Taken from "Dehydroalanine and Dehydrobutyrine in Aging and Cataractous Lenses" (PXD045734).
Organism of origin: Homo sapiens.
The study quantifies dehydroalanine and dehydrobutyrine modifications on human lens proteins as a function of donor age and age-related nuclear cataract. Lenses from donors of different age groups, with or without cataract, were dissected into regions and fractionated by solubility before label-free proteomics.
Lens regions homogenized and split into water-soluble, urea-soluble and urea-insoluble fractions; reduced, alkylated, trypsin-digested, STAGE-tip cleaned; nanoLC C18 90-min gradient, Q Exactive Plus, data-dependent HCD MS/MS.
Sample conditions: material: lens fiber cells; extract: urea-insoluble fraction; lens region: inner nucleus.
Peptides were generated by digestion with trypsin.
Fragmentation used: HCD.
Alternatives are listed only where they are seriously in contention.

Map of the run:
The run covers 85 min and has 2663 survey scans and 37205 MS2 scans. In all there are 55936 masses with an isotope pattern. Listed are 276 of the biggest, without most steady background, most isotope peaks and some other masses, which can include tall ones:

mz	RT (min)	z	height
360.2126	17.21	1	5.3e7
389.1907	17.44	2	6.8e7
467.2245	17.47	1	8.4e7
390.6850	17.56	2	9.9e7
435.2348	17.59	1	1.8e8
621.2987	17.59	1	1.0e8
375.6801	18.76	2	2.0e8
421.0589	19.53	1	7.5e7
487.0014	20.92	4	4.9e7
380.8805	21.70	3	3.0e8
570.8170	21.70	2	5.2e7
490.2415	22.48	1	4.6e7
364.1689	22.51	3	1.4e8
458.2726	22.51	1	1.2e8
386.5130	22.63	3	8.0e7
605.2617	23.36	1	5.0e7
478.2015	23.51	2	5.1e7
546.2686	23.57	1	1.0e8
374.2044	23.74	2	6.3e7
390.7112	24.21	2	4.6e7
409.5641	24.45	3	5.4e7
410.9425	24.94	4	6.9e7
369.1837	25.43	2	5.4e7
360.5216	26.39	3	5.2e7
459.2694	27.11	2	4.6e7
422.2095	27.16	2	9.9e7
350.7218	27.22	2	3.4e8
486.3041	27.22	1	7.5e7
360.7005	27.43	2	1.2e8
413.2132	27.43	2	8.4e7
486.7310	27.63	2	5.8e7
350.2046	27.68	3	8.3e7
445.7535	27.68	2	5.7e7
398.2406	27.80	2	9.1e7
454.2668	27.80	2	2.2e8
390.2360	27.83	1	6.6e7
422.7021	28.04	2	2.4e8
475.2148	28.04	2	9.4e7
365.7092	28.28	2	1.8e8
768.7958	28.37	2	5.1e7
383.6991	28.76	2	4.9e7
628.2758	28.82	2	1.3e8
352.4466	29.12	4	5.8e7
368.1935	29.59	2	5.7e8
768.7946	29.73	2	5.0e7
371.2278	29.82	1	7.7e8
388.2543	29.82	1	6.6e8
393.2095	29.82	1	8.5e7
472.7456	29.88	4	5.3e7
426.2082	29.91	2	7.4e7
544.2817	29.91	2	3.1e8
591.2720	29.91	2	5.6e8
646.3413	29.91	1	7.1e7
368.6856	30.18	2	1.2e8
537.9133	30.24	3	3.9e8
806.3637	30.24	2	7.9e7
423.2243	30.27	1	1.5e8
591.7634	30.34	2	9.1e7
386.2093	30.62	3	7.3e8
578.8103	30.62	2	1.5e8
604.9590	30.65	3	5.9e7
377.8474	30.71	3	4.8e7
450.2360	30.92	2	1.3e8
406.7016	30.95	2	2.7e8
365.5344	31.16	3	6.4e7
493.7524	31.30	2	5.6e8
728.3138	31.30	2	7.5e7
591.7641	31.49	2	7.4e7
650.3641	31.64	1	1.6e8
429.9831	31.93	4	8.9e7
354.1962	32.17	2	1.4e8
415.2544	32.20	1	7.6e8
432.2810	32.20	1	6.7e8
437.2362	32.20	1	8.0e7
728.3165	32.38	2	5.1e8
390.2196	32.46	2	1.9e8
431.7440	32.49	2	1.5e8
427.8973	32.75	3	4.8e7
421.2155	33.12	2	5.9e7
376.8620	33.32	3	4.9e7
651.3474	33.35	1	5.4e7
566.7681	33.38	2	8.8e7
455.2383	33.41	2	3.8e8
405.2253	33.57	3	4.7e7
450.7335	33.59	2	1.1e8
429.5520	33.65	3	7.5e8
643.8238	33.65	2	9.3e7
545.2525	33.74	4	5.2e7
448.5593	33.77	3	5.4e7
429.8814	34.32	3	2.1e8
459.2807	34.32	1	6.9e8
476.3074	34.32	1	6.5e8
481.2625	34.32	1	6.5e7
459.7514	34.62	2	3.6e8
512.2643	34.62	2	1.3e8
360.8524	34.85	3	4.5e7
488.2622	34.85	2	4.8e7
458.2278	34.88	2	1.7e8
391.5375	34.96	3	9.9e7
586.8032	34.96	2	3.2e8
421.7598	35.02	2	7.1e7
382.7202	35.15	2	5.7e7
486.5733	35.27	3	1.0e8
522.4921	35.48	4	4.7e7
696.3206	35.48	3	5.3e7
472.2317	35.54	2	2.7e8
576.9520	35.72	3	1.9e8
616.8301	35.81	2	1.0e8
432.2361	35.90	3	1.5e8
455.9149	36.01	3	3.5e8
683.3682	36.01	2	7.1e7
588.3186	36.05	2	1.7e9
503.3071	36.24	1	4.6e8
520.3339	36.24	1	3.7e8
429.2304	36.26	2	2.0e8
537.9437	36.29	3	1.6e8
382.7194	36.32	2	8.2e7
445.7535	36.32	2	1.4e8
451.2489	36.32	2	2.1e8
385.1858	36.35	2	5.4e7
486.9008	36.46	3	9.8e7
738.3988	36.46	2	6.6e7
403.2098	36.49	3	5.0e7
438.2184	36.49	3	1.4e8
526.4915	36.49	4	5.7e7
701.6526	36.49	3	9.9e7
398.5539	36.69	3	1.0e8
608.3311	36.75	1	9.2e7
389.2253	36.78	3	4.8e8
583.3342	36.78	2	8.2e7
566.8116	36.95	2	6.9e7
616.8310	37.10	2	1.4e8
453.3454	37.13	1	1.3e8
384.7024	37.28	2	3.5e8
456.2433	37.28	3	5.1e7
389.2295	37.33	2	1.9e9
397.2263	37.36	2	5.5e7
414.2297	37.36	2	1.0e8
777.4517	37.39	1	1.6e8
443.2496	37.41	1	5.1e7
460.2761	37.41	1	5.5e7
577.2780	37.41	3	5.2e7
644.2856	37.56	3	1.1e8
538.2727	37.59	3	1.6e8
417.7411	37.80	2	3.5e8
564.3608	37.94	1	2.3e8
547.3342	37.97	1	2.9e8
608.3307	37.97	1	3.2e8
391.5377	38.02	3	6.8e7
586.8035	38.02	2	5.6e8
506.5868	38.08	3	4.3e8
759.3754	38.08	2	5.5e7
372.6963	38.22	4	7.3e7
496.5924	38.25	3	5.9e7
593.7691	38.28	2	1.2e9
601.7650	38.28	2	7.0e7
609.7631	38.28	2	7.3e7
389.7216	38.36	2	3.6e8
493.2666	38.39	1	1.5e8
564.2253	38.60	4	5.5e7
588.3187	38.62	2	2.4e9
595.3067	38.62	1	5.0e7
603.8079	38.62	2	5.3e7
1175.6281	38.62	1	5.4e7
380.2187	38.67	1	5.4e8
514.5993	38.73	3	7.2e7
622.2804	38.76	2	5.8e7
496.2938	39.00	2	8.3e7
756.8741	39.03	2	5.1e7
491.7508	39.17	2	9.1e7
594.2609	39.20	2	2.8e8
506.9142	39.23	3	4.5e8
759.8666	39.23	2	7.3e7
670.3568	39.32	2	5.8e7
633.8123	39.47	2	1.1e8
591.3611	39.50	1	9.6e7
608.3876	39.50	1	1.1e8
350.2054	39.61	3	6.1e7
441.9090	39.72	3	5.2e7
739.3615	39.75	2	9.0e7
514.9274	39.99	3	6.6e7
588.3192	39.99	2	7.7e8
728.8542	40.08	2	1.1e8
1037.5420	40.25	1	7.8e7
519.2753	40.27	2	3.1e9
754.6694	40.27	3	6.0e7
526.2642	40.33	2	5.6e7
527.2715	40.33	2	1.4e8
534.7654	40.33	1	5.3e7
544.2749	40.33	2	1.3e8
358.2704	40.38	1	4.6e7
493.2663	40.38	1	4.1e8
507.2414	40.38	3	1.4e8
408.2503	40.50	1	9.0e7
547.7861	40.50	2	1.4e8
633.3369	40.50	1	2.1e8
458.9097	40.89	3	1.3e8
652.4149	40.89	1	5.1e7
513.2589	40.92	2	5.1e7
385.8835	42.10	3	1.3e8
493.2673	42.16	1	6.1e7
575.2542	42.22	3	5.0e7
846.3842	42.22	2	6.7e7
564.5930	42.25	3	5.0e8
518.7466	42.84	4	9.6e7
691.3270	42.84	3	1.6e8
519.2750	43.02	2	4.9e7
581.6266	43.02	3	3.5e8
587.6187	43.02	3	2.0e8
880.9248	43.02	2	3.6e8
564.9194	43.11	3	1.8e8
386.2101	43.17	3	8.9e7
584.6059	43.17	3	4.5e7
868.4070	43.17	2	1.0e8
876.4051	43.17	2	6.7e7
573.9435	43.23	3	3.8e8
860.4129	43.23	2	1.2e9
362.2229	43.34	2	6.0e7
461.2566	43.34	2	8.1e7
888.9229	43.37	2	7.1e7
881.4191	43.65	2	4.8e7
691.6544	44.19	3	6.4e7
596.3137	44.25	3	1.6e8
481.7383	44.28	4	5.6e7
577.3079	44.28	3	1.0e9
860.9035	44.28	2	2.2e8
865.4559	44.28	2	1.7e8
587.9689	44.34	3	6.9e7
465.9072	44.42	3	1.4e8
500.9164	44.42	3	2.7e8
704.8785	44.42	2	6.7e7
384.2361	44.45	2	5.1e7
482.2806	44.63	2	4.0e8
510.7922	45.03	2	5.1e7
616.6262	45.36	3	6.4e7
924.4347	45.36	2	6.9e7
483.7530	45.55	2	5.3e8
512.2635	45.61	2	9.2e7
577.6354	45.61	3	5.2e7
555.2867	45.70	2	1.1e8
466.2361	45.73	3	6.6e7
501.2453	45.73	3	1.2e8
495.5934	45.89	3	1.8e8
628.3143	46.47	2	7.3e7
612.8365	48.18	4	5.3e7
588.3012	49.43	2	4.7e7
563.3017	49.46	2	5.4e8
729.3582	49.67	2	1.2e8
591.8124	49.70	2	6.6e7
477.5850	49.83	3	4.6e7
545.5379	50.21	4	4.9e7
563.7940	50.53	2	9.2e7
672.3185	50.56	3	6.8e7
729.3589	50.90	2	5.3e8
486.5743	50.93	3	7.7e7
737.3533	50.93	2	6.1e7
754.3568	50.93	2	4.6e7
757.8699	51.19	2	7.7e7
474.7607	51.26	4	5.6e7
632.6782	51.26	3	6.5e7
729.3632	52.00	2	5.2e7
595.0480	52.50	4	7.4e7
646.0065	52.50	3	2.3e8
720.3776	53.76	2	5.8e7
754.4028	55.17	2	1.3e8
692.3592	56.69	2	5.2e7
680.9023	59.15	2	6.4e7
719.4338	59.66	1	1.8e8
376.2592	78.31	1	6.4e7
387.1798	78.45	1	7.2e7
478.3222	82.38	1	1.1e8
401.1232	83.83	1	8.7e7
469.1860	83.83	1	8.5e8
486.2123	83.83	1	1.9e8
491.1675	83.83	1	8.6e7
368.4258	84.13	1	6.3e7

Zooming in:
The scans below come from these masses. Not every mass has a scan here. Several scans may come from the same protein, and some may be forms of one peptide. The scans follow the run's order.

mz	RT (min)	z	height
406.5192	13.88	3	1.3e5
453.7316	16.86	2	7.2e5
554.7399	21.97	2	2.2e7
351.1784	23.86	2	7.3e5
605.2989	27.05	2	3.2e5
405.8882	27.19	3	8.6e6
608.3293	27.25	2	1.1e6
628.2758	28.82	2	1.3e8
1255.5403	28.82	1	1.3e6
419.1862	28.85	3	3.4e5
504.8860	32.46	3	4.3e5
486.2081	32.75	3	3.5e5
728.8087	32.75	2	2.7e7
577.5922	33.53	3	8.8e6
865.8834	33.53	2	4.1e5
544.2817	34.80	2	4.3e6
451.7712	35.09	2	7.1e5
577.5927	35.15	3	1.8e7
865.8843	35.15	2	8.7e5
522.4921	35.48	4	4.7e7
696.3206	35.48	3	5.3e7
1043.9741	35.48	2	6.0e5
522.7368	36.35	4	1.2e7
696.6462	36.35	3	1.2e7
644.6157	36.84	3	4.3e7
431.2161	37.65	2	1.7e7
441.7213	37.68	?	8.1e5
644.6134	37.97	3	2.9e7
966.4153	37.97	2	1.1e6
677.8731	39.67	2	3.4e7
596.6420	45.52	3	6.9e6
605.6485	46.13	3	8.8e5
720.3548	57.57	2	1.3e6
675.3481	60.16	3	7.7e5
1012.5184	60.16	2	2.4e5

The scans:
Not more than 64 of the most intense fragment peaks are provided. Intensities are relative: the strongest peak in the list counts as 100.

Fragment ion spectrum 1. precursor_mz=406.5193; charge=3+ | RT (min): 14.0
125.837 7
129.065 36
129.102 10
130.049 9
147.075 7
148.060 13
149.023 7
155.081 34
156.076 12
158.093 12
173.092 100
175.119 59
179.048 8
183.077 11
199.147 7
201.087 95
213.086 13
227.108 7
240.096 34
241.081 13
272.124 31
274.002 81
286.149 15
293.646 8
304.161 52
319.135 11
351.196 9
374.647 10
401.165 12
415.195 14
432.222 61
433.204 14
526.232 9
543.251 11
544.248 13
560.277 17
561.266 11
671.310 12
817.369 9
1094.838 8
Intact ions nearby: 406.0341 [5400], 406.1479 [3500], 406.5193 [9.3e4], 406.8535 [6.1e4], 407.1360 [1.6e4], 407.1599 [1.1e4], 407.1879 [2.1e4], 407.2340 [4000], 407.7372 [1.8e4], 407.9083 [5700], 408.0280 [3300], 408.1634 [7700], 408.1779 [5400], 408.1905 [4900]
Ranking:
1. AEAEQ[Deamidated]QQQER (low, 55%)
2. AEAEQQ[Deamidated]QQER (very low, 25%)
3. anything else (very low, 20%)
Localization is not certain.
Peaks accounted for, taking the likeliest candidate: 175.119 y1 | 304.161 y2 | 432.222 y3 | 560.277 y4 | 201.087 b2 | 272.124 b3 | 401.165 b4 | 158.093 y1-17 | 286.149 y2-18 | 415.195 y3-17 | 543.251 y4-17 | 671.310 y5-17 | 183.077 b2-18 | 173.092 a2

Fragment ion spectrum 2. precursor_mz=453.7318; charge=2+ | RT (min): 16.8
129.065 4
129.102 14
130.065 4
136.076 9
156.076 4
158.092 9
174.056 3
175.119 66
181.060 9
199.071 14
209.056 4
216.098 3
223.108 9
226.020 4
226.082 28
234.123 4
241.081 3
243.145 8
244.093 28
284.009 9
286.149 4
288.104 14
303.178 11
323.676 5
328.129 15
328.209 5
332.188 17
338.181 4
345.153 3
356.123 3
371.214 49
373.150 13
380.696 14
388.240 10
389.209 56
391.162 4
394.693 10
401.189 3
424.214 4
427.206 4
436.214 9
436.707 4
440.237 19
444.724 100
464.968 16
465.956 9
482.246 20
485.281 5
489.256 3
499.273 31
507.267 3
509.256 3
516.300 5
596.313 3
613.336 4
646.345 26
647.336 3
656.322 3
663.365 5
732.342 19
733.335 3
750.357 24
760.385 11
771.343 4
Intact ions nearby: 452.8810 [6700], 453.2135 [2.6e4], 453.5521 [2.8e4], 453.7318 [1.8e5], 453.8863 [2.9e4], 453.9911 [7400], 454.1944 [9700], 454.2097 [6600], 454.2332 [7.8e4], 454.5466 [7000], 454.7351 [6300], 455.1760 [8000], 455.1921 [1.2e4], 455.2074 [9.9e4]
Ranking:
1. ENFQGRR (high, 98%)
Peaks accounted for: 175.119 y1 | 388.240 y3 | 516.300 y4 | 663.365 y5 | 332.188 y5^2 | 389.209 y6^2 | 244.093 b2 | 391.162 b3 | 732.342 b6 | 158.092 y1-17 | 371.214 y3-17 | 499.273 y4-17 | 646.345 y5-17 | 323.676 y5-17^2 | 760.385 y6-17 | 380.696 y6-17^2 | 226.082 b2-18 | 373.150 b3-18 | 216.098 a2 | 444.724 precursor-18^2 | 489.256 int. FQGR

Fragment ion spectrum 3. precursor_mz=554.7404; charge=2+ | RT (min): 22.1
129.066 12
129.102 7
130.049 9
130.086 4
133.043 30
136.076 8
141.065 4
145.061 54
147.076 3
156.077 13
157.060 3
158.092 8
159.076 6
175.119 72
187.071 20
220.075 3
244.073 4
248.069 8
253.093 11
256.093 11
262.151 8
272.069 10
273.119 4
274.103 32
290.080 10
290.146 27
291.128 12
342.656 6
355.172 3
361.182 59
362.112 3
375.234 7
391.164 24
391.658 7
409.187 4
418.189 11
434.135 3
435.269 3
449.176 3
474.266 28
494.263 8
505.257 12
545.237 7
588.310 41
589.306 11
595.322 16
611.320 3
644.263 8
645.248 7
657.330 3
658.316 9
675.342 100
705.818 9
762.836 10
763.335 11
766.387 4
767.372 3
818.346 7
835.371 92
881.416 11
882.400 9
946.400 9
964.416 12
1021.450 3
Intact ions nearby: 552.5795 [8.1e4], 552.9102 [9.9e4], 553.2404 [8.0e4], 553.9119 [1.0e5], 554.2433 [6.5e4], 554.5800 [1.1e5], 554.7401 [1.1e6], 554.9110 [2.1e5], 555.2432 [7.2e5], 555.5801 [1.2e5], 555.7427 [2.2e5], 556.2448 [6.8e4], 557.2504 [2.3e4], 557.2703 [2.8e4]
Ranking:
1. SGEC[Carbamidomethyl]SNLADR (high, 99%)
Peaks accounted for: 175.119 y1 | 290.146 y2 | 361.182 y3 | 474.266 y4 | 588.310 y5 | 675.342 y6 | 835.371 y7 | 418.189 y7^2 | 964.416 y8 | 145.061 b2 | 274.103 b3 | 434.135 b4 | 158.092 y1-17 | 273.119 y2-17 | 657.330 y6-18 | 658.316 y6-17 | 818.346 y7-17 | 409.187 y7-18^2 | 946.400 y8-18 | 256.093 b3-18 | 159.076 int. GE-28 | 187.071 int. GE | 220.075 int. C[Carbamidomethyl]S-28 | 248.069 int. C[Carbamidomethyl]S | 272.069 int. EC[Carbamidomethyl]-18 | 290.080 int. EC[Carbamidomethyl] | 362.112 int. C[Carbamidomethyl]SN | 133.043 immonium C(cam)

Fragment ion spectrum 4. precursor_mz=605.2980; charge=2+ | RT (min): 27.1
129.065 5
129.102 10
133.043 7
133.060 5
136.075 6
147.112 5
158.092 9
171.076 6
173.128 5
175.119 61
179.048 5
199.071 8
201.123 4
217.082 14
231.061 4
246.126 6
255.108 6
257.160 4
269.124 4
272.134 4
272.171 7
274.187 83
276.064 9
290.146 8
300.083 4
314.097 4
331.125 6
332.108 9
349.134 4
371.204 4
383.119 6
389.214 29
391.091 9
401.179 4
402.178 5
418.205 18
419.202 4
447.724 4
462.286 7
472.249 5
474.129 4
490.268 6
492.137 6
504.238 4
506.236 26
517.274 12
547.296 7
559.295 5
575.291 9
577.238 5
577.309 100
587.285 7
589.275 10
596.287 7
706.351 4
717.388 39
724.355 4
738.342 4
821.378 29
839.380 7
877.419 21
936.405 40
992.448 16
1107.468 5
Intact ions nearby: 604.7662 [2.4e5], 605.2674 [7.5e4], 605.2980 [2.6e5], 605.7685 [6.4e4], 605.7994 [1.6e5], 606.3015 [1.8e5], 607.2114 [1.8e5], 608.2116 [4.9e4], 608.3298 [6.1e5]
Ranking:
1. TMFP[Oxidation]NLTDVR (very low, 20%)
2. TM[Oxidation]FPNLTDVR (very low, 10%)
3. anything else (medium, 70%)
Localization is not certain.
Peaks accounted for, taking the likeliest candidate: 175.119 y1 | 274.187 y2 | 389.214 y3 | 717.388 y6 | 821.378 b7 | 936.405 b8 | 158.092 y1-17 | 257.160 y2-17 | 371.204 y3-18 | 472.249 y4-18 | 199.071 int. TD-18 | 217.082 int. TD

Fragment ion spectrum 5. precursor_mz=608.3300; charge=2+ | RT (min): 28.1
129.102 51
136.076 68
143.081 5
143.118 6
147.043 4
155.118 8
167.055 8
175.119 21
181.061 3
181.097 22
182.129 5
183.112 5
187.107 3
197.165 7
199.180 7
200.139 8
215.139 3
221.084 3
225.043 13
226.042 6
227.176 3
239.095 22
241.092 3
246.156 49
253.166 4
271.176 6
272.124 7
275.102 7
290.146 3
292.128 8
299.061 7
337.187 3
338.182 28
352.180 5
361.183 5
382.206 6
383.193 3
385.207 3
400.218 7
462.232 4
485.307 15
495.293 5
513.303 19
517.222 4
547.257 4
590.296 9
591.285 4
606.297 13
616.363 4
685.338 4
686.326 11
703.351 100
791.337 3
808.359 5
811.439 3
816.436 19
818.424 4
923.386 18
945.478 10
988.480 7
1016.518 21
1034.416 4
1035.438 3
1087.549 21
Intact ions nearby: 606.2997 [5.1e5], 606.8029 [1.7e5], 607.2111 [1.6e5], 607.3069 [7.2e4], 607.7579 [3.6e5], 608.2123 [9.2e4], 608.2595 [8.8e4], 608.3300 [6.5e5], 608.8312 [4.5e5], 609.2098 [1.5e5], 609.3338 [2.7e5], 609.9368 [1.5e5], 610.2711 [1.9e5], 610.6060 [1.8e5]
Ranking:
1. KAAELPPGNYR (high, 99%)
Peaks accounted for: 175.119 y1 | 338.182 y2 | 606.297 y5 | 703.351 y6 | 352.180 y6^2 | 816.436 y7 | 945.478 y8 | 1016.518 y9 | 1087.549 y10 | 200.139 b2 | 271.176 b3 | 400.218 b4 | 513.303 b5 | 686.326 y6-17 | 182.129 b2-18 | 183.112 b2-17 | 253.166 b3-18 | 382.206 b4-18 | 383.193 b4-17 | 495.293 b5-18 | 485.307 a5 | 143.081 int. AA | 272.124 int. AAE | 385.207 int. AAEL | 136.076 immonium Y

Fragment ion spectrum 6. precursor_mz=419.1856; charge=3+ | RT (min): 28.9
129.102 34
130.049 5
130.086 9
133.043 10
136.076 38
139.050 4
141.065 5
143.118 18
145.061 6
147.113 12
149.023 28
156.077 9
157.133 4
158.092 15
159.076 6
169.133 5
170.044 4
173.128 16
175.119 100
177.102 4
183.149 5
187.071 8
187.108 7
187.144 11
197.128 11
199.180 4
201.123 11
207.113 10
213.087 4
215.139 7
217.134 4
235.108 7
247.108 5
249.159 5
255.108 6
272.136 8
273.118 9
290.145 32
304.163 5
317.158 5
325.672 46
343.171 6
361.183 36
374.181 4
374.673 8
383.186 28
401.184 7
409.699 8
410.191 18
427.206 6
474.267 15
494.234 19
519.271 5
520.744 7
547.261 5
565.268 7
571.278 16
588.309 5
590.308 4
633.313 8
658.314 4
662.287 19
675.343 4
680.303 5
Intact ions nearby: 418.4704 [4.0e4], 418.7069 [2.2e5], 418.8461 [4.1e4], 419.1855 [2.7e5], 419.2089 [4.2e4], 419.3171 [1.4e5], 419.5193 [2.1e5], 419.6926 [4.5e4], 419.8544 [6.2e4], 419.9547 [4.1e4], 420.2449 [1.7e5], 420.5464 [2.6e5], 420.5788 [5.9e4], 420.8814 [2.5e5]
Relative to scan 3, this peptide measures about 147.07 Da heavier. Recurring here: that scan's y1, y2, y3, y4, y5 and y6.
Ranking:
1. FSGEC[Carbamidomethyl]SNLADR (high, 99%)
Peaks accounted for: 175.119 y1 | 290.145 y2 | 361.183 y3 | 474.267 y4 | 588.309 y5 | 675.343 y6 | 235.108 b2 | 158.092 y1-17 | 272.136 y2-18 | 273.118 y2-17 | 343.171 y3-18 | 571.278 y5-17 | 658.314 y6-17 | 207.113 a2 | 133.043 immonium C(cam)

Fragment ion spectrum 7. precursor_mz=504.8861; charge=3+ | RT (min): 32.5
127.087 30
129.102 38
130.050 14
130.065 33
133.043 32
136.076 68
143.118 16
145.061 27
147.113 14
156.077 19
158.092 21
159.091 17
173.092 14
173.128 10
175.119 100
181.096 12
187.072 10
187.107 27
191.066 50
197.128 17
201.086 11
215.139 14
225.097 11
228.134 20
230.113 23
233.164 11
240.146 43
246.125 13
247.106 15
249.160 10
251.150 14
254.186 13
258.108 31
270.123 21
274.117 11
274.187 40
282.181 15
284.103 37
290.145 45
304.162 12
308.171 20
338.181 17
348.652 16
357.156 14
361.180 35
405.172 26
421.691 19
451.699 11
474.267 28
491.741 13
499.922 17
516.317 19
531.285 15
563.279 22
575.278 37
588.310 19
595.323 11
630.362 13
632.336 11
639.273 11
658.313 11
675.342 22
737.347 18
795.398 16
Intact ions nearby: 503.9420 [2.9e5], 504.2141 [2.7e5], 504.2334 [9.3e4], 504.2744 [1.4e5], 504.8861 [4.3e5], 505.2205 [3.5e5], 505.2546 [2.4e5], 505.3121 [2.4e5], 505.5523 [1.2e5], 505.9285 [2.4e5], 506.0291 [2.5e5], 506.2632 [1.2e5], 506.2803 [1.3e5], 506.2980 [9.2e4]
Against scan 6, the neutral mass is about 257.10 Da heavier. Recurring here: scan 6's y1, y2, y3, y4, y5 and y6.
Ranking:
1. [Carbamidomethyl]-AEFSGEC[Carbamidomethyl]SNLADR (medium, 70%)
2. anything else (very low, 30%)
Peaks accounted for: 175.119 y1 | 290.145 y2 | 361.180 y3 | 181.096 y3^2 | 474.267 y4 | 588.310 y5 | 675.342 y6 | 338.181 y6^2 | 258.108 b2 | 405.172 b3 | 158.092 y1-17 | 658.313 y6-17 | 230.113 a2 | 133.043 immonium C(cam)

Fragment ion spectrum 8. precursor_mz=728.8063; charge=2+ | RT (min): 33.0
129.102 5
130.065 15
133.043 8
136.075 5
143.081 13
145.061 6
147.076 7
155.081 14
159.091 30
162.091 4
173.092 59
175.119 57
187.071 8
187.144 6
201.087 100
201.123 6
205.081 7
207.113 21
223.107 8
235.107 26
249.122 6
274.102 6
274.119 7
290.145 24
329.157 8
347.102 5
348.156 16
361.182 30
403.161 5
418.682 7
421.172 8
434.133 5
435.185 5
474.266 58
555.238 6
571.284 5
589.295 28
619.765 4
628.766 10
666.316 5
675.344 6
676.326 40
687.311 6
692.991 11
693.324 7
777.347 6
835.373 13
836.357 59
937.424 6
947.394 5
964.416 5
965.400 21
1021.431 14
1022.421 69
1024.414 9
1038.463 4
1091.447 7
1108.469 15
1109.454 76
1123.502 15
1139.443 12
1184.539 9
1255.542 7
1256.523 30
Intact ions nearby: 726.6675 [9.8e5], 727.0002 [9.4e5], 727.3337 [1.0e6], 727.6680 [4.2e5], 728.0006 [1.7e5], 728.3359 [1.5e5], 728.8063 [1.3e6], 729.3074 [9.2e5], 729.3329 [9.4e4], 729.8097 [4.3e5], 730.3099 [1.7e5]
Against scan 6, the neutral mass is about 201.06 Da heavier. Shared peaks include that scan's y1, y2, y3 and y4.
Ranking:
1. AEFSGEC[Carbamidomethyl]SN[Deamidated]LADR (high, 99%)
Peaks accounted for: 175.119 y1 | 290.145 y2 | 361.182 y3 | 474.266 y4 | 589.295 y5 | 676.326 y6 | 836.357 y7 | 418.682 y7^2 | 965.400 y8 | 1022.421 y9 | 1109.454 y10 | 1256.523 y11 | 628.766 y11^2 | 201.087 b2 | 348.156 b3 | 435.185 b4 | 571.284 y5-18 | 947.394 y8-18 | 1091.447 y10-18 | 619.765 y11-18^2 | 173.092 a2 | 145.061 int. SG | 187.071 int. GE | 207.113 int. FS-28 | 235.107 int. FS | 274.102 int. SGE | 347.102 int. GEC[Carbamidomethyl] | 421.172 int. EFSG | 434.133 int. SGEC[Carbamidomethyl] | 133.043 immonium C(cam)

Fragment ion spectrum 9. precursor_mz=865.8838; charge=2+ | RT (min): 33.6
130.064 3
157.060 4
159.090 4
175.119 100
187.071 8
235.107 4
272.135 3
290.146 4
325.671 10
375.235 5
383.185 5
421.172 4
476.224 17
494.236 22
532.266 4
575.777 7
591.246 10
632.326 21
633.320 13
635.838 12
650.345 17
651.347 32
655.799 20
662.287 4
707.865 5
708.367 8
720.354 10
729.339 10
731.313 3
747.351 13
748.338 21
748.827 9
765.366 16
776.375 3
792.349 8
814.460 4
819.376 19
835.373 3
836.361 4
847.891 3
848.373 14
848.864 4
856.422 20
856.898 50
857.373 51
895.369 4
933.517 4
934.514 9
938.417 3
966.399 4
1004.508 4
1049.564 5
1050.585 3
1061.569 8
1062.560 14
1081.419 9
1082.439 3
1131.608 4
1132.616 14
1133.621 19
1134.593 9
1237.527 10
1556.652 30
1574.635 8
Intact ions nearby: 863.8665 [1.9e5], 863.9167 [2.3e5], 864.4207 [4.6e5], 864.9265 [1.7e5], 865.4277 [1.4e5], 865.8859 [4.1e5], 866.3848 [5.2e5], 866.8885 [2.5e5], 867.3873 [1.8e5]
Compared with scan 6, this peptide measures about 475.22 Da heavier. Shared peaks include scan 6's b2, y1 and y2.
Ranking:
1. FSGEC[Carbamidomethyl]SNLADRGFDR (high, 99%)
Peaks accounted for: 175.119 y1 | 290.146 y2 | 494.236 y4 | 650.345 y5 | 765.366 y6 | 532.266 y9^2 | 575.777 y10^2 | 655.799 y11^2 | 748.827 y13^2 | 792.349 y14^2 | 235.107 b2 | 421.172 b4 | 895.369 b8 | 966.399 b9 | 1081.419 b10 | 1237.527 b11 | 1556.652 b14 | 272.135 y2-18 | 476.224 y4-18 | 632.326 y5-18 | 633.320 y5-17 | 747.351 y6-18 | 748.338 y6-17 | 819.376 y7-17 | 857.373 precursor-17^2 | 187.071 int. GE

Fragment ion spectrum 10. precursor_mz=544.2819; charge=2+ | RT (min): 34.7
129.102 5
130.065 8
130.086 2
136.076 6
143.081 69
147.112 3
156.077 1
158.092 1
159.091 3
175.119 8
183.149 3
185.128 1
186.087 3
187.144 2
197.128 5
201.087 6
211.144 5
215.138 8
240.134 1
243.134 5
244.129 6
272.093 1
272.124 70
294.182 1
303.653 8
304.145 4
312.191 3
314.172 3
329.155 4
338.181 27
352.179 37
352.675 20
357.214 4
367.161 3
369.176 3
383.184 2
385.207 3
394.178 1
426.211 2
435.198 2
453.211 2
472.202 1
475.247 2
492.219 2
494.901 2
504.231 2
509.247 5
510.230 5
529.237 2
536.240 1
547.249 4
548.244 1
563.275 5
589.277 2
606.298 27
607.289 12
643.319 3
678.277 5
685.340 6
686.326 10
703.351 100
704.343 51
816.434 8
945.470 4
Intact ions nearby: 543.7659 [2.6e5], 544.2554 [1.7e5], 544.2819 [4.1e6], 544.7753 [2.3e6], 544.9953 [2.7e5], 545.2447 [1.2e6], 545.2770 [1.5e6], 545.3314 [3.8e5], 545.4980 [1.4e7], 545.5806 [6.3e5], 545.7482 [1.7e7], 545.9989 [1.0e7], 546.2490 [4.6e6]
Compared with scan 5, the neutral mass is about 128.10 Da lighter. Recurring here: scan 5's y1, y2, y5, y6, y6^2, y7 and y8. Moved by the same mass: that scan's b3 to 143.081 (b2 here), b4 to 272.124 (b3 here), b5 to 385.207 (b4 here).
Ranking:
1. AAELPPGNYR (high, 99%)
Peaks accounted for: 175.119 y1 | 338.181 y2 | 509.247 y4 | 606.298 y5 | 303.653 y5^2 | 703.351 y6 | 352.179 y6^2 | 816.434 y7 | 945.470 y8 | 143.081 b2 | 272.124 b3 | 385.207 b4 | 158.092 y1-17 | 435.198 y3-17 | 492.219 y4-17 | 589.277 y5-17 | 686.326 y6-17 | 244.129 a3 | 357.214 a4 | 183.149 int. LP-28 | 201.087 int. AE | 211.144 int. LP | 215.138 int. EL-28 | 243.134 int. EL | 314.172 int. AEL | 529.237 int. PPGNY | 136.076 immonium Y

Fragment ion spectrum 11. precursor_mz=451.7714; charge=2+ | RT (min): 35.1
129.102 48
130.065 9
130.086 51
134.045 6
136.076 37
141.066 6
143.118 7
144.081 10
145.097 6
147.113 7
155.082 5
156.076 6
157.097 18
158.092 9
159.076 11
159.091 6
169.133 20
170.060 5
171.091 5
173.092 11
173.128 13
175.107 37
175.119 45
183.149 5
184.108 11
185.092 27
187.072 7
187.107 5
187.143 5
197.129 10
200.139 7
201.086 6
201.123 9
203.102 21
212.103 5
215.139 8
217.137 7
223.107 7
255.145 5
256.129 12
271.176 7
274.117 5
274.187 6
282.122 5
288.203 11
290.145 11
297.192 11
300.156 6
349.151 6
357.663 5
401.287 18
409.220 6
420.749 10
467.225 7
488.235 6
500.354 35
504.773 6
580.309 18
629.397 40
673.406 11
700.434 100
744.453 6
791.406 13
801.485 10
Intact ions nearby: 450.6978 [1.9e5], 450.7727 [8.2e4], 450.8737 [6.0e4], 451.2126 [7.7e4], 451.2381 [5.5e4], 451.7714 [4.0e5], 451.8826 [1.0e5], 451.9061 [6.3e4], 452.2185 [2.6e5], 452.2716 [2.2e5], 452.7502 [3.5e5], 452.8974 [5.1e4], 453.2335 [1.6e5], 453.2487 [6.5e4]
Ranking:
1. TTAQ[Deamidated]VLIR (high, 99%)
Peaks accounted for: 175.119 y1 | 288.203 y2 | 401.287 y3 | 500.354 y4 | 629.397 y5 | 700.434 y6 | 801.485 y7 | 203.102 b2 | 158.092 y1-17 | 271.176 y2-17 | 185.092 b2-18 | 256.129 b3-18 | 175.107 a2 | 145.097 int. TA-28 | 155.082 int. TA-18 | 173.092 int. TA | 201.086 int. AQ[Deamidated] | 300.156 int. AQ[Deamidated]V

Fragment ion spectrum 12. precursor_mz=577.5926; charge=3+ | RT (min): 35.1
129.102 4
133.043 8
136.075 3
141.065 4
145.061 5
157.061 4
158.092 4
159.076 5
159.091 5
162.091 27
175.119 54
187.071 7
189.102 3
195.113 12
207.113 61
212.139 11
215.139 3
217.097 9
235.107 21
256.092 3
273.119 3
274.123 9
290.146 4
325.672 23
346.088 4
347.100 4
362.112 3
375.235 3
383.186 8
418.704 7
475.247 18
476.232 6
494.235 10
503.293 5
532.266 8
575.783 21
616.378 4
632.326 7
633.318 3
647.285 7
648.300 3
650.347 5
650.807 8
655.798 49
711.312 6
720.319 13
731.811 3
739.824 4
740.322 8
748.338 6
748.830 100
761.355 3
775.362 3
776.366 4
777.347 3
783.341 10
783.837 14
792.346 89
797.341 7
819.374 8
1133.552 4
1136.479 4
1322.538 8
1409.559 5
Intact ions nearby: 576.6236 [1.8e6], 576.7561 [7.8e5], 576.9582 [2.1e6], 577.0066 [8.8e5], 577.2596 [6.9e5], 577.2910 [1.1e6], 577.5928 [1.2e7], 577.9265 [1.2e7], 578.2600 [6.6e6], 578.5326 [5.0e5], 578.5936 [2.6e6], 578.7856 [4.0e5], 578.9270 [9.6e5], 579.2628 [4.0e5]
The same neutral mass as scan 9, at another charge, but 2 min later. Shared peaks include scan 9's y1, y2, y4, y9^2, y10^2, y11^2, y13^2 and y14^2.
Ranking:
1. FSGEC[Carbamidomethyl]SNLADRGFDR (high, 99%)
Peaks accounted for: 175.119 y1 | 290.146 y2 | 494.235 y4 | 325.672 y5^2 | 383.186 y6^2 | 418.704 y7^2 | 475.247 y8^2 | 532.266 y9^2 | 575.783 y10^2 | 655.798 y11^2 | 720.319 y12^2 | 748.830 y13^2 | 792.346 y14^2 | 235.107 b2 | 158.092 y1-17 | 273.119 y2-17 | 632.326 y5-18 | 748.338 y6-17 | 819.374 y7-17 | 647.285 y11-17^2 | 711.312 y12-18^2 | 739.824 y13-18^2 | 740.322 y13-17^2 | 783.341 y14-18^2 | 783.837 y14-17^2 | 217.097 b2-18 | 207.113 a2 | 145.061 int. SG | 159.076 int. GE-28 | 187.071 int. GE | 347.100 int. GEC[Carbamidomethyl] | 362.112 int. C[Carbamidomethyl]SN | 133.043 immonium C(cam)

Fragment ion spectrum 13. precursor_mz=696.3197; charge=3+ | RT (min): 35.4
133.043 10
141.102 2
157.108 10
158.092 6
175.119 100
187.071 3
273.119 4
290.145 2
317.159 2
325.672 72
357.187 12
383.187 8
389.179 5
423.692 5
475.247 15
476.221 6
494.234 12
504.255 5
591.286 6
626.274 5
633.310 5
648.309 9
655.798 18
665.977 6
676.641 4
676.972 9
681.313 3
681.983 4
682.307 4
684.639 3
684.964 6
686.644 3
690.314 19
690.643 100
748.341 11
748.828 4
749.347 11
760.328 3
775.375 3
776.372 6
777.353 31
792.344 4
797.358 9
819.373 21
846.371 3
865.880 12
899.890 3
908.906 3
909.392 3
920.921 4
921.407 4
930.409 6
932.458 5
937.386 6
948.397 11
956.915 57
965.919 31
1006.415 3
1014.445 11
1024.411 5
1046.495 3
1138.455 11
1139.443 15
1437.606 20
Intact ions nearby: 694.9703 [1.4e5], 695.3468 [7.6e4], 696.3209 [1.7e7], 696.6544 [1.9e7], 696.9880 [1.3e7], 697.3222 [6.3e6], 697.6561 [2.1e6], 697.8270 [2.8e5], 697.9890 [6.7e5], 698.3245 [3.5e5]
Relative to scan 12, this peptide measures about 356.18 Da heavier. Recurring here: that scan's y2, y4, y5^2, y6^2, y8^2, y11^2, y13^2 and y14^2. Moved by the same mass: scan 12's b2 to 591.286 (b5 here).
Ranking:
1. RAEFSGEC[Carbamidomethyl]SNLADRGFDR (high, 99%)
Peaks accounted for: 175.119 y1 | 290.145 y2 | 494.234 y4 | 325.672 y5^2 | 383.187 y6^2 | 475.247 y8^2 | 655.798 y11^2 | 748.828 y13^2 | 792.344 y14^2 | 865.880 y15^2 | 930.409 y16^2 | 965.919 y17^2 | 357.187 b3 | 504.255 b4 | 591.286 b5 | 648.309 b6 | 777.353 b7 | 389.179 b7^2 | 937.386 b8 | 1024.411 b9 | 1138.455 b10 | 626.274 b11^2 | 1437.606 b13 | 797.358 b14^2 | 956.915 b17^2 | 157.108 y1-18 | 158.092 y1-17 | 273.119 y2-17 | 476.221 y4-18 | 633.310 y5-17 | 317.159 y5-17^2 | 748.341 y6-17 | 819.373 y7-17 | 932.458 y8-17 | 1046.495 y9-17 | 760.328 b7-17 | 948.397 b17-17^2 | 909.392 a8 | 690.314 precursor-18^3 | 690.643 precursor-17^3 | 187.071 int. GE | 133.043 immonium C(cam)

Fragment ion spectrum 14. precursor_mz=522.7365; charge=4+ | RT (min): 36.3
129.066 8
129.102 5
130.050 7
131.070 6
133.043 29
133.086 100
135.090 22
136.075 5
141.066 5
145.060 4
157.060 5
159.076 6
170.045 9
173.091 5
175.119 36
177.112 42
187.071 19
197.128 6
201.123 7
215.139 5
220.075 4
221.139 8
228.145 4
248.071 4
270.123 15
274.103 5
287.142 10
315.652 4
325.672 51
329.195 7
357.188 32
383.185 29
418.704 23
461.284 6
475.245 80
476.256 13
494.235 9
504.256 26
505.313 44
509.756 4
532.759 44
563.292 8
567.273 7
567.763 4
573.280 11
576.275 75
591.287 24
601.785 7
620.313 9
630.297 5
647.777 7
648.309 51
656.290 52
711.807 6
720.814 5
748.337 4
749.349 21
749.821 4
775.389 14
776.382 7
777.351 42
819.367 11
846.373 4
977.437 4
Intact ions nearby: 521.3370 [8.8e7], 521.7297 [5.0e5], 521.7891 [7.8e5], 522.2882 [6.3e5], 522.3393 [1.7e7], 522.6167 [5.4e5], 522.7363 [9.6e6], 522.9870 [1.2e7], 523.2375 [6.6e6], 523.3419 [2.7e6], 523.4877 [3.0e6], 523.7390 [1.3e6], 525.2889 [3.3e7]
Compared with scan 13, this peptide measures about 0.98 Da heavier. Recurring here: scan 13's b5, b6, b7, y1, y4, y5^2, y6^2 and y8^2. Moved by the same mass, divided by the ion's charge: that scan's y11^2 to 656.290.
Ranking:
1. RAEFSGEC[Carbamidomethyl]SN[Deamidated]LADRGFDR (high, 99%)
Peaks accounted for: 175.119 y1 | 494.235 y4 | 325.672 y5^2 | 383.185 y6^2 | 418.704 y7^2 | 475.245 y8^2 | 532.759 y9^2 | 576.275 y10^2 | 656.290 y11^2 | 720.814 y12^2 | 228.145 b2 | 357.188 b3 | 504.256 b4 | 591.287 b5 | 648.309 b6 | 777.351 b7 | 748.337 y6-17 | 819.367 y7-17 | 567.273 y10-18^2 | 567.763 y10-17^2 | 647.777 y11-17^2 | 711.807 y12-18^2 | 573.280 b5-18 | 287.142 b5-18^2 | 630.297 b6-18 | 315.652 b6-18^2 | 329.195 a3 | 563.292 a5 | 620.313 a6 | 145.060 int. SG | 159.076 int. GE-28 | 187.071 int. GE | 220.075 int. C[Carbamidomethyl]S-28 | 248.071 int. C[Carbamidomethyl]S | 274.103 int. SGE | 133.043 immonium C(cam)

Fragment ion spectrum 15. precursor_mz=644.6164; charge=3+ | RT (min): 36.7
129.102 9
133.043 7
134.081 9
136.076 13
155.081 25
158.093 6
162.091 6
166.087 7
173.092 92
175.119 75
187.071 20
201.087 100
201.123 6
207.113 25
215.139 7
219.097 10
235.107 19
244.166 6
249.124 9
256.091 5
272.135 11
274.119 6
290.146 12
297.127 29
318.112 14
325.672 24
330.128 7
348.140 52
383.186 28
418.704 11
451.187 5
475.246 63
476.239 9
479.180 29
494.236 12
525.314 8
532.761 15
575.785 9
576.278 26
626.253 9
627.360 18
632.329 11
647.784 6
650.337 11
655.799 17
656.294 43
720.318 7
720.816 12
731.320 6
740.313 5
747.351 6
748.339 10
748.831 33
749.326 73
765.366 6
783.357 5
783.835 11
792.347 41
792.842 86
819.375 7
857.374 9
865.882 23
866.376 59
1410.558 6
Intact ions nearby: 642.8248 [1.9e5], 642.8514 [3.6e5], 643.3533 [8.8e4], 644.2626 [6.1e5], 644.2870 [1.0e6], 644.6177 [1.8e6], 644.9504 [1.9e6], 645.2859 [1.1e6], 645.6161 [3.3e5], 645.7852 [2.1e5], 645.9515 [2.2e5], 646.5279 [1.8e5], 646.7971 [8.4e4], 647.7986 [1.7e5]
Relative to scan 14, the neutral mass is about 156.09 Da lighter. Shared peaks include that scan's y5^2, y6^2, y7^2, y8^2, y9^2, y10^2, y11^2 and y12^2.
Ranking:
1. AEFSGEC[Carbamidomethyl]SN[Deamidated]LADRGFDR (high, 98%)
Peaks accounted for: 175.119 y1 | 290.146 y2 | 494.236 y4 | 650.337 y5 | 325.672 y5^2 | 765.366 y6 | 383.186 y6^2 | 418.704 y7^2 | 475.246 y8^2 | 532.761 y9^2 | 576.278 y10^2 | 656.294 y11^2 | 720.816 y12^2 | 749.326 y13^2 | 792.842 y14^2 | 866.376 y15^2 | 201.087 b2 | 158.093 y1-17 | 272.135 y2-18 | 632.329 y5-18 | 747.351 y6-18 | 748.339 y6-17 | 819.375 y7-17 | 647.784 y11-17^2 | 740.313 y13-18^2 | 783.835 y14-18^2 | 857.374 y15-18^2 | 173.092 a2 | 187.071 int. GE | 207.113 int. FS-28 | 235.107 int. FS | 133.043 immonium C(cam)

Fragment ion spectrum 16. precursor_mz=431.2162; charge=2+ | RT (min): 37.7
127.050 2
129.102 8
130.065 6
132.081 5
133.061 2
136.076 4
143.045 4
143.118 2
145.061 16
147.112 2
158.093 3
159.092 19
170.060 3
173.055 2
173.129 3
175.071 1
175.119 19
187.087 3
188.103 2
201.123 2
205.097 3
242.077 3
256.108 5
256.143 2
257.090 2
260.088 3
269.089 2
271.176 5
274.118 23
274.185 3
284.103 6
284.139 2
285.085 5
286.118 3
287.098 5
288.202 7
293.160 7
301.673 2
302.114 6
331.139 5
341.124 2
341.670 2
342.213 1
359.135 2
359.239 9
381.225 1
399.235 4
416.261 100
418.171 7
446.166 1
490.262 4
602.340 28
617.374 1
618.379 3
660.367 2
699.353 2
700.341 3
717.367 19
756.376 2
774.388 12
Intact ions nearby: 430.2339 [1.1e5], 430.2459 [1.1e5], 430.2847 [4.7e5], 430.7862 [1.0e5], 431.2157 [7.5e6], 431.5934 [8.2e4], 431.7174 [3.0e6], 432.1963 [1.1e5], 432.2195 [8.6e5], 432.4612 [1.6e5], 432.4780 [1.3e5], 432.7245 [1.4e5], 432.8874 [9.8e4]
Ranking:
1. SGN[Deamidated]WGALR (high, 99%)
Peaks accounted for: 175.119 y1 | 288.202 y2 | 359.239 y3 | 416.261 y4 | 602.340 y5 | 301.673 y5^2 | 717.367 y6 | 774.388 y7 | 145.061 b2 | 260.088 b3 | 446.166 b4 | 158.093 y1-17 | 271.176 y2-17 | 342.213 y3-17 | 399.235 y4-17 | 293.160 y5-17^2 | 700.341 y6-17 | 127.050 b2-18 | 242.077 b3-18 | 418.171 a4 | 173.055 int. GN[Deamidated] | 274.118 int. N[Deamidated]W-28 | 302.114 int. N[Deamidated]W | 359.135 int. GN[Deamidated]W | 159.092 immonium W

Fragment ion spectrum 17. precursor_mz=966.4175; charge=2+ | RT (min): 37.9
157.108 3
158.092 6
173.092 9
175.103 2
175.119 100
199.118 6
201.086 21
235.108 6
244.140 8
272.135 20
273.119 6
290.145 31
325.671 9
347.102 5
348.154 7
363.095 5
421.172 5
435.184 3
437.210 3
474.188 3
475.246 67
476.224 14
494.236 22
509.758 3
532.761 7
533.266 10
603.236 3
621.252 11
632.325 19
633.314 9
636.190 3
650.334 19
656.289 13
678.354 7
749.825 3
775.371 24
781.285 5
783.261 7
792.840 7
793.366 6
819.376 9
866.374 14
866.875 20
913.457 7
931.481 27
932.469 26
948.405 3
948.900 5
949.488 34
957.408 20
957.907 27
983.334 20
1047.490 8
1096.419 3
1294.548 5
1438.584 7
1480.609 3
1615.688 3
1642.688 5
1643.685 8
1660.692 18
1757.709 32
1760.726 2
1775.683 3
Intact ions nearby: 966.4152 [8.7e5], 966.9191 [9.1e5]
The same neutral mass as scan 15, at another charge. The peaks in common include scan 15's y2, y4, y5, y8^2, y9^2, y11^2, y14^2 and y15^2.
Ranking:
1. AEFSGEC[Carbamidomethyl]SN[Deamidated]LADRGFDR (high, 99%)
Peaks accounted for: 175.119 y1 | 290.145 y2 | 437.210 y3 | 494.236 y4 | 650.334 y5 | 949.488 y8 | 475.246 y8^2 | 532.761 y9^2 | 656.289 y11^2 | 792.840 y14^2 | 866.374 y15^2 | 201.086 b2 | 348.154 b3 | 435.184 b4 | 621.252 b6 | 781.285 b7 | 983.334 b9 | 1096.419 b10 | 1438.584 b13 | 1642.688 b15 | 1757.709 b16 | 157.108 y1-18 | 158.092 y1-17 | 272.135 y2-18 | 273.119 y2-17 | 476.224 y4-18 | 632.325 y5-18 | 633.314 y5-17 | 819.376 y7-17 | 931.481 y8-18 | 932.469 y8-17 | 1047.490 y9-17 | 1294.548 y11-17 | 1480.609 y13-17 | 603.236 b6-18 | 173.092 a2 | 957.408 precursor-18^2 | 957.907 precursor-17^2 | 235.108 int. FS | 347.102 int. GEC[Carbamidomethyl] | 363.095 int. C[Carbamidomethyl]SN[Deamidated] | 421.172 int. EFSG | 866.875 y15^2+i | 1643.685 b15+i

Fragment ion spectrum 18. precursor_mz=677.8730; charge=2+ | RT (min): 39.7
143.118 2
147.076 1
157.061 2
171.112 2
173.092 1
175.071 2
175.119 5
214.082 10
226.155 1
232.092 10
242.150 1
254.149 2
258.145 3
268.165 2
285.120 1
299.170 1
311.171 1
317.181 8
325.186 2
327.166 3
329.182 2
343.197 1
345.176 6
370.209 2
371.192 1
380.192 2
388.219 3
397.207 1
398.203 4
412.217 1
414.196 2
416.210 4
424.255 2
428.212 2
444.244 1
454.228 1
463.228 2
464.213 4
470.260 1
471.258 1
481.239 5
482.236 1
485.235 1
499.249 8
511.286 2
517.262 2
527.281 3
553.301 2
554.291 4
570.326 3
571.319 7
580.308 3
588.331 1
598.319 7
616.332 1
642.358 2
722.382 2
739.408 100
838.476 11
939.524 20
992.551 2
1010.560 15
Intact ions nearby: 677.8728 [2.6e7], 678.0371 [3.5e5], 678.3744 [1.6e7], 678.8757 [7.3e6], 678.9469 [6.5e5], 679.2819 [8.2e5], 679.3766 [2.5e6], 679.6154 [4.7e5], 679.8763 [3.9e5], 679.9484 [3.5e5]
Ranking:
1. SSGLATVPAPGLER (high, 99%)
Peaks accounted for: 175.119 y1 | 571.319 y5 | 642.358 y6 | 739.408 y7 | 370.209 y7^2 | 838.476 y8 | 939.524 y9 | 1010.560 y10 | 175.071 b2 | 232.092 b3 | 345.176 b4 | 416.210 b5 | 517.262 b6 | 616.332 b7 | 554.291 y5-17 | 722.382 y7-17 | 992.551 y10-18 | 157.061 b2-18 | 214.082 b3-18 | 327.166 b4-18 | 398.203 b5-18 | 499.249 b6-18 | 598.319 b7-18 | 147.076 a2 | 317.181 a4 | 388.219 a5 | 588.331 a7 | 143.118 int. GL-28 | 171.112 int. GL | 173.092 int. AT | 242.150 int. GLA | 258.145 int. SGL | 268.165 int. VPA | 329.182 int. SGLA | 343.197 int. GLAT | 397.207 int. PGLE

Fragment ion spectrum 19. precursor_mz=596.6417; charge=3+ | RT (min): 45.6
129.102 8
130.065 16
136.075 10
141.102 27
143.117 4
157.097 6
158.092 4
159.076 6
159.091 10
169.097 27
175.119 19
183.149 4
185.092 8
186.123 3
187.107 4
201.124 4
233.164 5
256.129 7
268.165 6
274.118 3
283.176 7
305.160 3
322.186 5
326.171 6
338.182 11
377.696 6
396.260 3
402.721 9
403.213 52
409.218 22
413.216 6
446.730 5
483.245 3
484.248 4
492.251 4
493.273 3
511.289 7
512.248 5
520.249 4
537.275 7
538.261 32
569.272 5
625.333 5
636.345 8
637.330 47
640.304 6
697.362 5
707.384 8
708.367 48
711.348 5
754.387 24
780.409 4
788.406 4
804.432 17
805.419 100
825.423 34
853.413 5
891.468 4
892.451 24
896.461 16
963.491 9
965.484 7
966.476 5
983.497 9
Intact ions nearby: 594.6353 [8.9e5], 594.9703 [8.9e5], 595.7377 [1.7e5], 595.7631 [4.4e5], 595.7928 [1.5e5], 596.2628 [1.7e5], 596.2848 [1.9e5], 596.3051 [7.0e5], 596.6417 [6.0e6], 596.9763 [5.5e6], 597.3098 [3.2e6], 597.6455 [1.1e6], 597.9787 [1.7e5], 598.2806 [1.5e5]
Ranking: not identified

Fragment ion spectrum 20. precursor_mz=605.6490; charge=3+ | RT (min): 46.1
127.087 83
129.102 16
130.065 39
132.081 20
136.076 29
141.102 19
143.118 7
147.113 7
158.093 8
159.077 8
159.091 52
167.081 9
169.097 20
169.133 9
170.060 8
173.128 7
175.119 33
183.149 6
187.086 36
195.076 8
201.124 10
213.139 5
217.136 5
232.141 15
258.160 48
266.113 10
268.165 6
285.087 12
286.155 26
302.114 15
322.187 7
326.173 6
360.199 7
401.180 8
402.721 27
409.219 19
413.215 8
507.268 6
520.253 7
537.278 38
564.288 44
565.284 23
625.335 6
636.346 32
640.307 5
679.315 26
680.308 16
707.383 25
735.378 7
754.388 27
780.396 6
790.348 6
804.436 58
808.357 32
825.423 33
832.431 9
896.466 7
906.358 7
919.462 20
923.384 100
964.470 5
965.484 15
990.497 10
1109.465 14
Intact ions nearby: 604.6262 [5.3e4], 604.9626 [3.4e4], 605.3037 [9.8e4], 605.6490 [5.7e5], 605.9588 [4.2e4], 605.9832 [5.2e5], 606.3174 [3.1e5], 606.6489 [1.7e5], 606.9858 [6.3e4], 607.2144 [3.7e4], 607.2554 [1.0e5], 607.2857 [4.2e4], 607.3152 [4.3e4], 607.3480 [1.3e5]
Ranking:
1. LM[Oxidation]DALKHASNMLGELR (very low, 35%)
2. anything else (medium, 65%)
Peaks accounted for: 175.119 y1 | 832.431 y7 | 919.462 y8 | 990.497 y9 | 564.288 y10^2 | 825.423 b7 | 413.215 b7^2 | 896.466 b8 | 158.093 y1-17 | 965.484 b9-18

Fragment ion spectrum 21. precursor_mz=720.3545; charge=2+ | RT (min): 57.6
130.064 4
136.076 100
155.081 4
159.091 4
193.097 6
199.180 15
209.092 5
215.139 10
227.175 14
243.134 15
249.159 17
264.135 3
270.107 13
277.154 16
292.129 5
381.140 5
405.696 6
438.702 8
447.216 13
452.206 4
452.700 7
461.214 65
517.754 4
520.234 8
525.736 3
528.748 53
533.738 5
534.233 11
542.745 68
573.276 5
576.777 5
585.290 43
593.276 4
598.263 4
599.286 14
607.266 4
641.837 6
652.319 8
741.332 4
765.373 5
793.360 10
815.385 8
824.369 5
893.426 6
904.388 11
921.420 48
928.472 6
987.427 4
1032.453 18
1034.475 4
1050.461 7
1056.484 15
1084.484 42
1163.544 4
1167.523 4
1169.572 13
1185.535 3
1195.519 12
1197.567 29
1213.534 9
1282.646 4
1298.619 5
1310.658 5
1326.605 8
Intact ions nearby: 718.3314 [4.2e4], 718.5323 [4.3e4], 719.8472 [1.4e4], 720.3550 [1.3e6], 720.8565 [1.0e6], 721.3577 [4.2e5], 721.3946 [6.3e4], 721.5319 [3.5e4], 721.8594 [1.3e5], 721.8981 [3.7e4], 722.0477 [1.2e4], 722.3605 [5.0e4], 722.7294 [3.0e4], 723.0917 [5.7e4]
Ranking: no reliable match

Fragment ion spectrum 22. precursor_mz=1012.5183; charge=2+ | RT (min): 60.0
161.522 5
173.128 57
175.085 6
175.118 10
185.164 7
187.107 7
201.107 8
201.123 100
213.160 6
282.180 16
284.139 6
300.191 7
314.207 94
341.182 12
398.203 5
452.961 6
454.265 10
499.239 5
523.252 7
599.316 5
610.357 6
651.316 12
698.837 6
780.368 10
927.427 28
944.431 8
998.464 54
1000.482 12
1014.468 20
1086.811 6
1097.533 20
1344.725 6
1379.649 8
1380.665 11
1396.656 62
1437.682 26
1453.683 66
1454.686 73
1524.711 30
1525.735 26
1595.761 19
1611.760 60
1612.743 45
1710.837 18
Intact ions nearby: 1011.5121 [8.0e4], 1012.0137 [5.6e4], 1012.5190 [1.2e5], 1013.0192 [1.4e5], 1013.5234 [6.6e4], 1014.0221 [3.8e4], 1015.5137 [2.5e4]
Ranking:
1. SIIVSAGPW[Oxidation]VAFEQSNFR (low, 40%)
2. SIIVSAGP[Oxidation]WVAFEQSNFR (very low, 35%)
3. anything else (very low, 25%)
Localization is not certain.
Peaks accounted for, taking the likeliest candidate: 175.118 y1 | 523.252 y4 | 651.316 y5 | 780.368 y6 | 927.427 y7 | 998.464 y8 | 1097.533 y9 | 1396.656 y11 | 698.837 y11^2 | 1453.683 y12 | 1524.711 y13 | 1611.760 y14 | 1710.837 y15 | 201.123 b2 | 314.207 b3 | 1379.649 y11-17 | 610.357 b7-18 | 173.128 a2 | 185.164 int. IV-28 | 187.107 int. VS | 213.160 int. IV | 282.180 int. IVS-18 | 300.191 int. IVS | 1454.686 y12+i

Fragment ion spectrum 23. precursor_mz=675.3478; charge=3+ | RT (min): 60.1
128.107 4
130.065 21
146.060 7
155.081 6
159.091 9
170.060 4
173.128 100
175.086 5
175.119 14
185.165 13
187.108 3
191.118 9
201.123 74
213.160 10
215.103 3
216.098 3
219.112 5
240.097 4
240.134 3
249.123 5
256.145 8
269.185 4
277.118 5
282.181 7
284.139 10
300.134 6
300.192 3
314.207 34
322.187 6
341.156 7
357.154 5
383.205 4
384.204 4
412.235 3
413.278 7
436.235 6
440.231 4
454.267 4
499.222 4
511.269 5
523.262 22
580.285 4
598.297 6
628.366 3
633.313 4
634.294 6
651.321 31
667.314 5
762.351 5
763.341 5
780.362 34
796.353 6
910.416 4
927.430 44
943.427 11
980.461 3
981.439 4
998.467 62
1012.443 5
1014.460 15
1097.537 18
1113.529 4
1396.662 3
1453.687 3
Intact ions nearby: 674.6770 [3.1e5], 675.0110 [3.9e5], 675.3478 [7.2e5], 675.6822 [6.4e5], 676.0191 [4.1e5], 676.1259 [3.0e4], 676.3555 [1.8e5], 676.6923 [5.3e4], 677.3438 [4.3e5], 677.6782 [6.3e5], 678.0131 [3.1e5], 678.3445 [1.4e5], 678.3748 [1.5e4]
Ranking:
1. SIIVSAGPW[Oxidation]VAFEQSNFR (low, 40%)
2. SIIVSAGP[Oxidation]WVAFEQSNFR (very low, 35%)
3. anything else (very low, 25%)
Localization is not certain.
Peaks accounted for, taking the likeliest candidate: 175.119 y1 | 322.187 y2 | 436.235 y3 | 523.262 y4 | 651.321 y5 | 780.362 y6 | 927.430 y7 | 998.467 y8 | 1097.537 y9 | 1396.662 y11 | 1453.687 y12 | 201.123 b2 | 314.207 b3 | 413.278 b4 | 628.366 b7 | 633.313 y5-18 | 634.294 y5-17 | 762.351 y6-18 | 763.341 y6-17 | 980.461 y8-18 | 981.439 y8-17 | 173.128 a2 | 155.081 int. GP | 185.165 int. IV-28 | 187.108 int. VS | 191.118 int. AF-28 | 213.160 int. IV | 216.098 int. QS | 219.112 int. AF | 249.123 int. FE-28 | 277.118 int. FE | 282.181 int. IVS-18 | 300.134 int. PW[Oxidation] | 300.192 int. IVS | 357.154 int. GPW[Oxidation] | 159.091 immonium W

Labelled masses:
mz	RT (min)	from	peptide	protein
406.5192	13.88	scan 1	AEAEQ[Deamidated]QQQER (site uncertain)	BFSP2
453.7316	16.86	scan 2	ENFQGRR	CRYBB1
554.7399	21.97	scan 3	SGEC[Carbamidomethyl]SNLADR	CRYBB1
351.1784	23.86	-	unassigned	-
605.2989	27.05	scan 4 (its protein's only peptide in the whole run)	TMFP[Oxidation]NLTDVR (only a guess)	C2, if the peptide is right (rests on one peptide)
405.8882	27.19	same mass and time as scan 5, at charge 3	KAAELPPGNYR	CRYBB1
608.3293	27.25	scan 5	KAAELPPGNYR	CRYBB1
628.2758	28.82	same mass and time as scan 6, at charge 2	FSGEC[Carbamidomethyl]SNLADR	CRYBB1
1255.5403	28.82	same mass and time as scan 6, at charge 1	FSGEC[Carbamidomethyl]SNLADR	CRYBB1
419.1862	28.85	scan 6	FSGEC[Carbamidomethyl]SNLADR	CRYBB1
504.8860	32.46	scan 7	[Carbamidomethyl]-AEFSGEC[Carbamidomethyl]SNLADR (uncertain)	CRYBB1, if the peptide is right
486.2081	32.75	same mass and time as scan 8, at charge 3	AEFSGEC[Carbamidomethyl]SN[Deamidated]LADR	CRYBB1
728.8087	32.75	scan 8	AEFSGEC[Carbamidomethyl]SN[Deamidated]LADR	CRYBB1
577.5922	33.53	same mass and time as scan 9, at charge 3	FSGEC[Carbamidomethyl]SNLADRGFDR	CRYBB1
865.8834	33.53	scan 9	FSGEC[Carbamidomethyl]SNLADRGFDR	CRYBB1
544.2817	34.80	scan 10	AAELPPGNYR	CRYBB1
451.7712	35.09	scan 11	TTAQ[Deamidated]VLIR	AKR1B1 (or a close relative)
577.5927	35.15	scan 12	FSGEC[Carbamidomethyl]SNLADRGFDR	CRYBB1
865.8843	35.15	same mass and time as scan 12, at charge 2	FSGEC[Carbamidomethyl]SNLADRGFDR	CRYBB1
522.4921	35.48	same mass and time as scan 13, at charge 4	RAEFSGEC[Carbamidomethyl]SNLADRGFDR	CRYBB1
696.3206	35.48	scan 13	RAEFSGEC[Carbamidomethyl]SNLADRGFDR	CRYBB1
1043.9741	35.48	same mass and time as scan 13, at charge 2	RAEFSGEC[Carbamidomethyl]SNLADRGFDR	CRYBB1
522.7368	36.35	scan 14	RAEFSGEC[Carbamidomethyl]SN[Deamidated]LADRGFDR	CRYBB1
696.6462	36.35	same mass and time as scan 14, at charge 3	RAEFSGEC[Carbamidomethyl]SN[Deamidated]LADRGFDR	CRYBB1
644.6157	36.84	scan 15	AEFSGEC[Carbamidomethyl]SN[Deamidated]LADRGFDR	CRYBB1
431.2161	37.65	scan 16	SGN[Deamidated]WGALR	BFSP2
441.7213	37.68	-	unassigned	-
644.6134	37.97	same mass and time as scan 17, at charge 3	AEFSGEC[Carbamidomethyl]SN[Deamidated]LADRGFDR	CRYBB1
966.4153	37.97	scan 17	AEFSGEC[Carbamidomethyl]SN[Deamidated]LADRGFDR	CRYBB1
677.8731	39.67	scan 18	SSGLATVPAPGLER	BFSP2
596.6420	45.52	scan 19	unassigned	-
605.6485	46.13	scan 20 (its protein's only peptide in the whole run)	LM[Oxidation]DALKHASNMLGELR (only a guess)	VPS35, if the peptide is right (rests on one peptide)
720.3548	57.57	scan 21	unassigned	-
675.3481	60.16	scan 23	SIIVSAGPW[Oxidation]VAFEQSNFR (only a guess)	CRYBB1, if the peptide is right
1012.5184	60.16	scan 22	SIIVSAGPW[Oxidation]VAFEQSNFR (only a guess)	CRYBB1, if the peptide is right

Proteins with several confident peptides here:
- Scans 1, 16 and 18: 3 peptides of Phakinin (BFSP2, Q13515). These scans cover residues 90-103, 147-154 and 379-388 of its 415 residues.
- Scans 2, 3, 5, 6, 8, 9, 10, 12, 13, 14, 15 and 17: 9 peptides of Beta-crystallin B1 (CRYBB1, P53674). These scans cover residues 50-60 and 67-90 of its 252 residues. Scans 7, 22 and 23 may belong here too.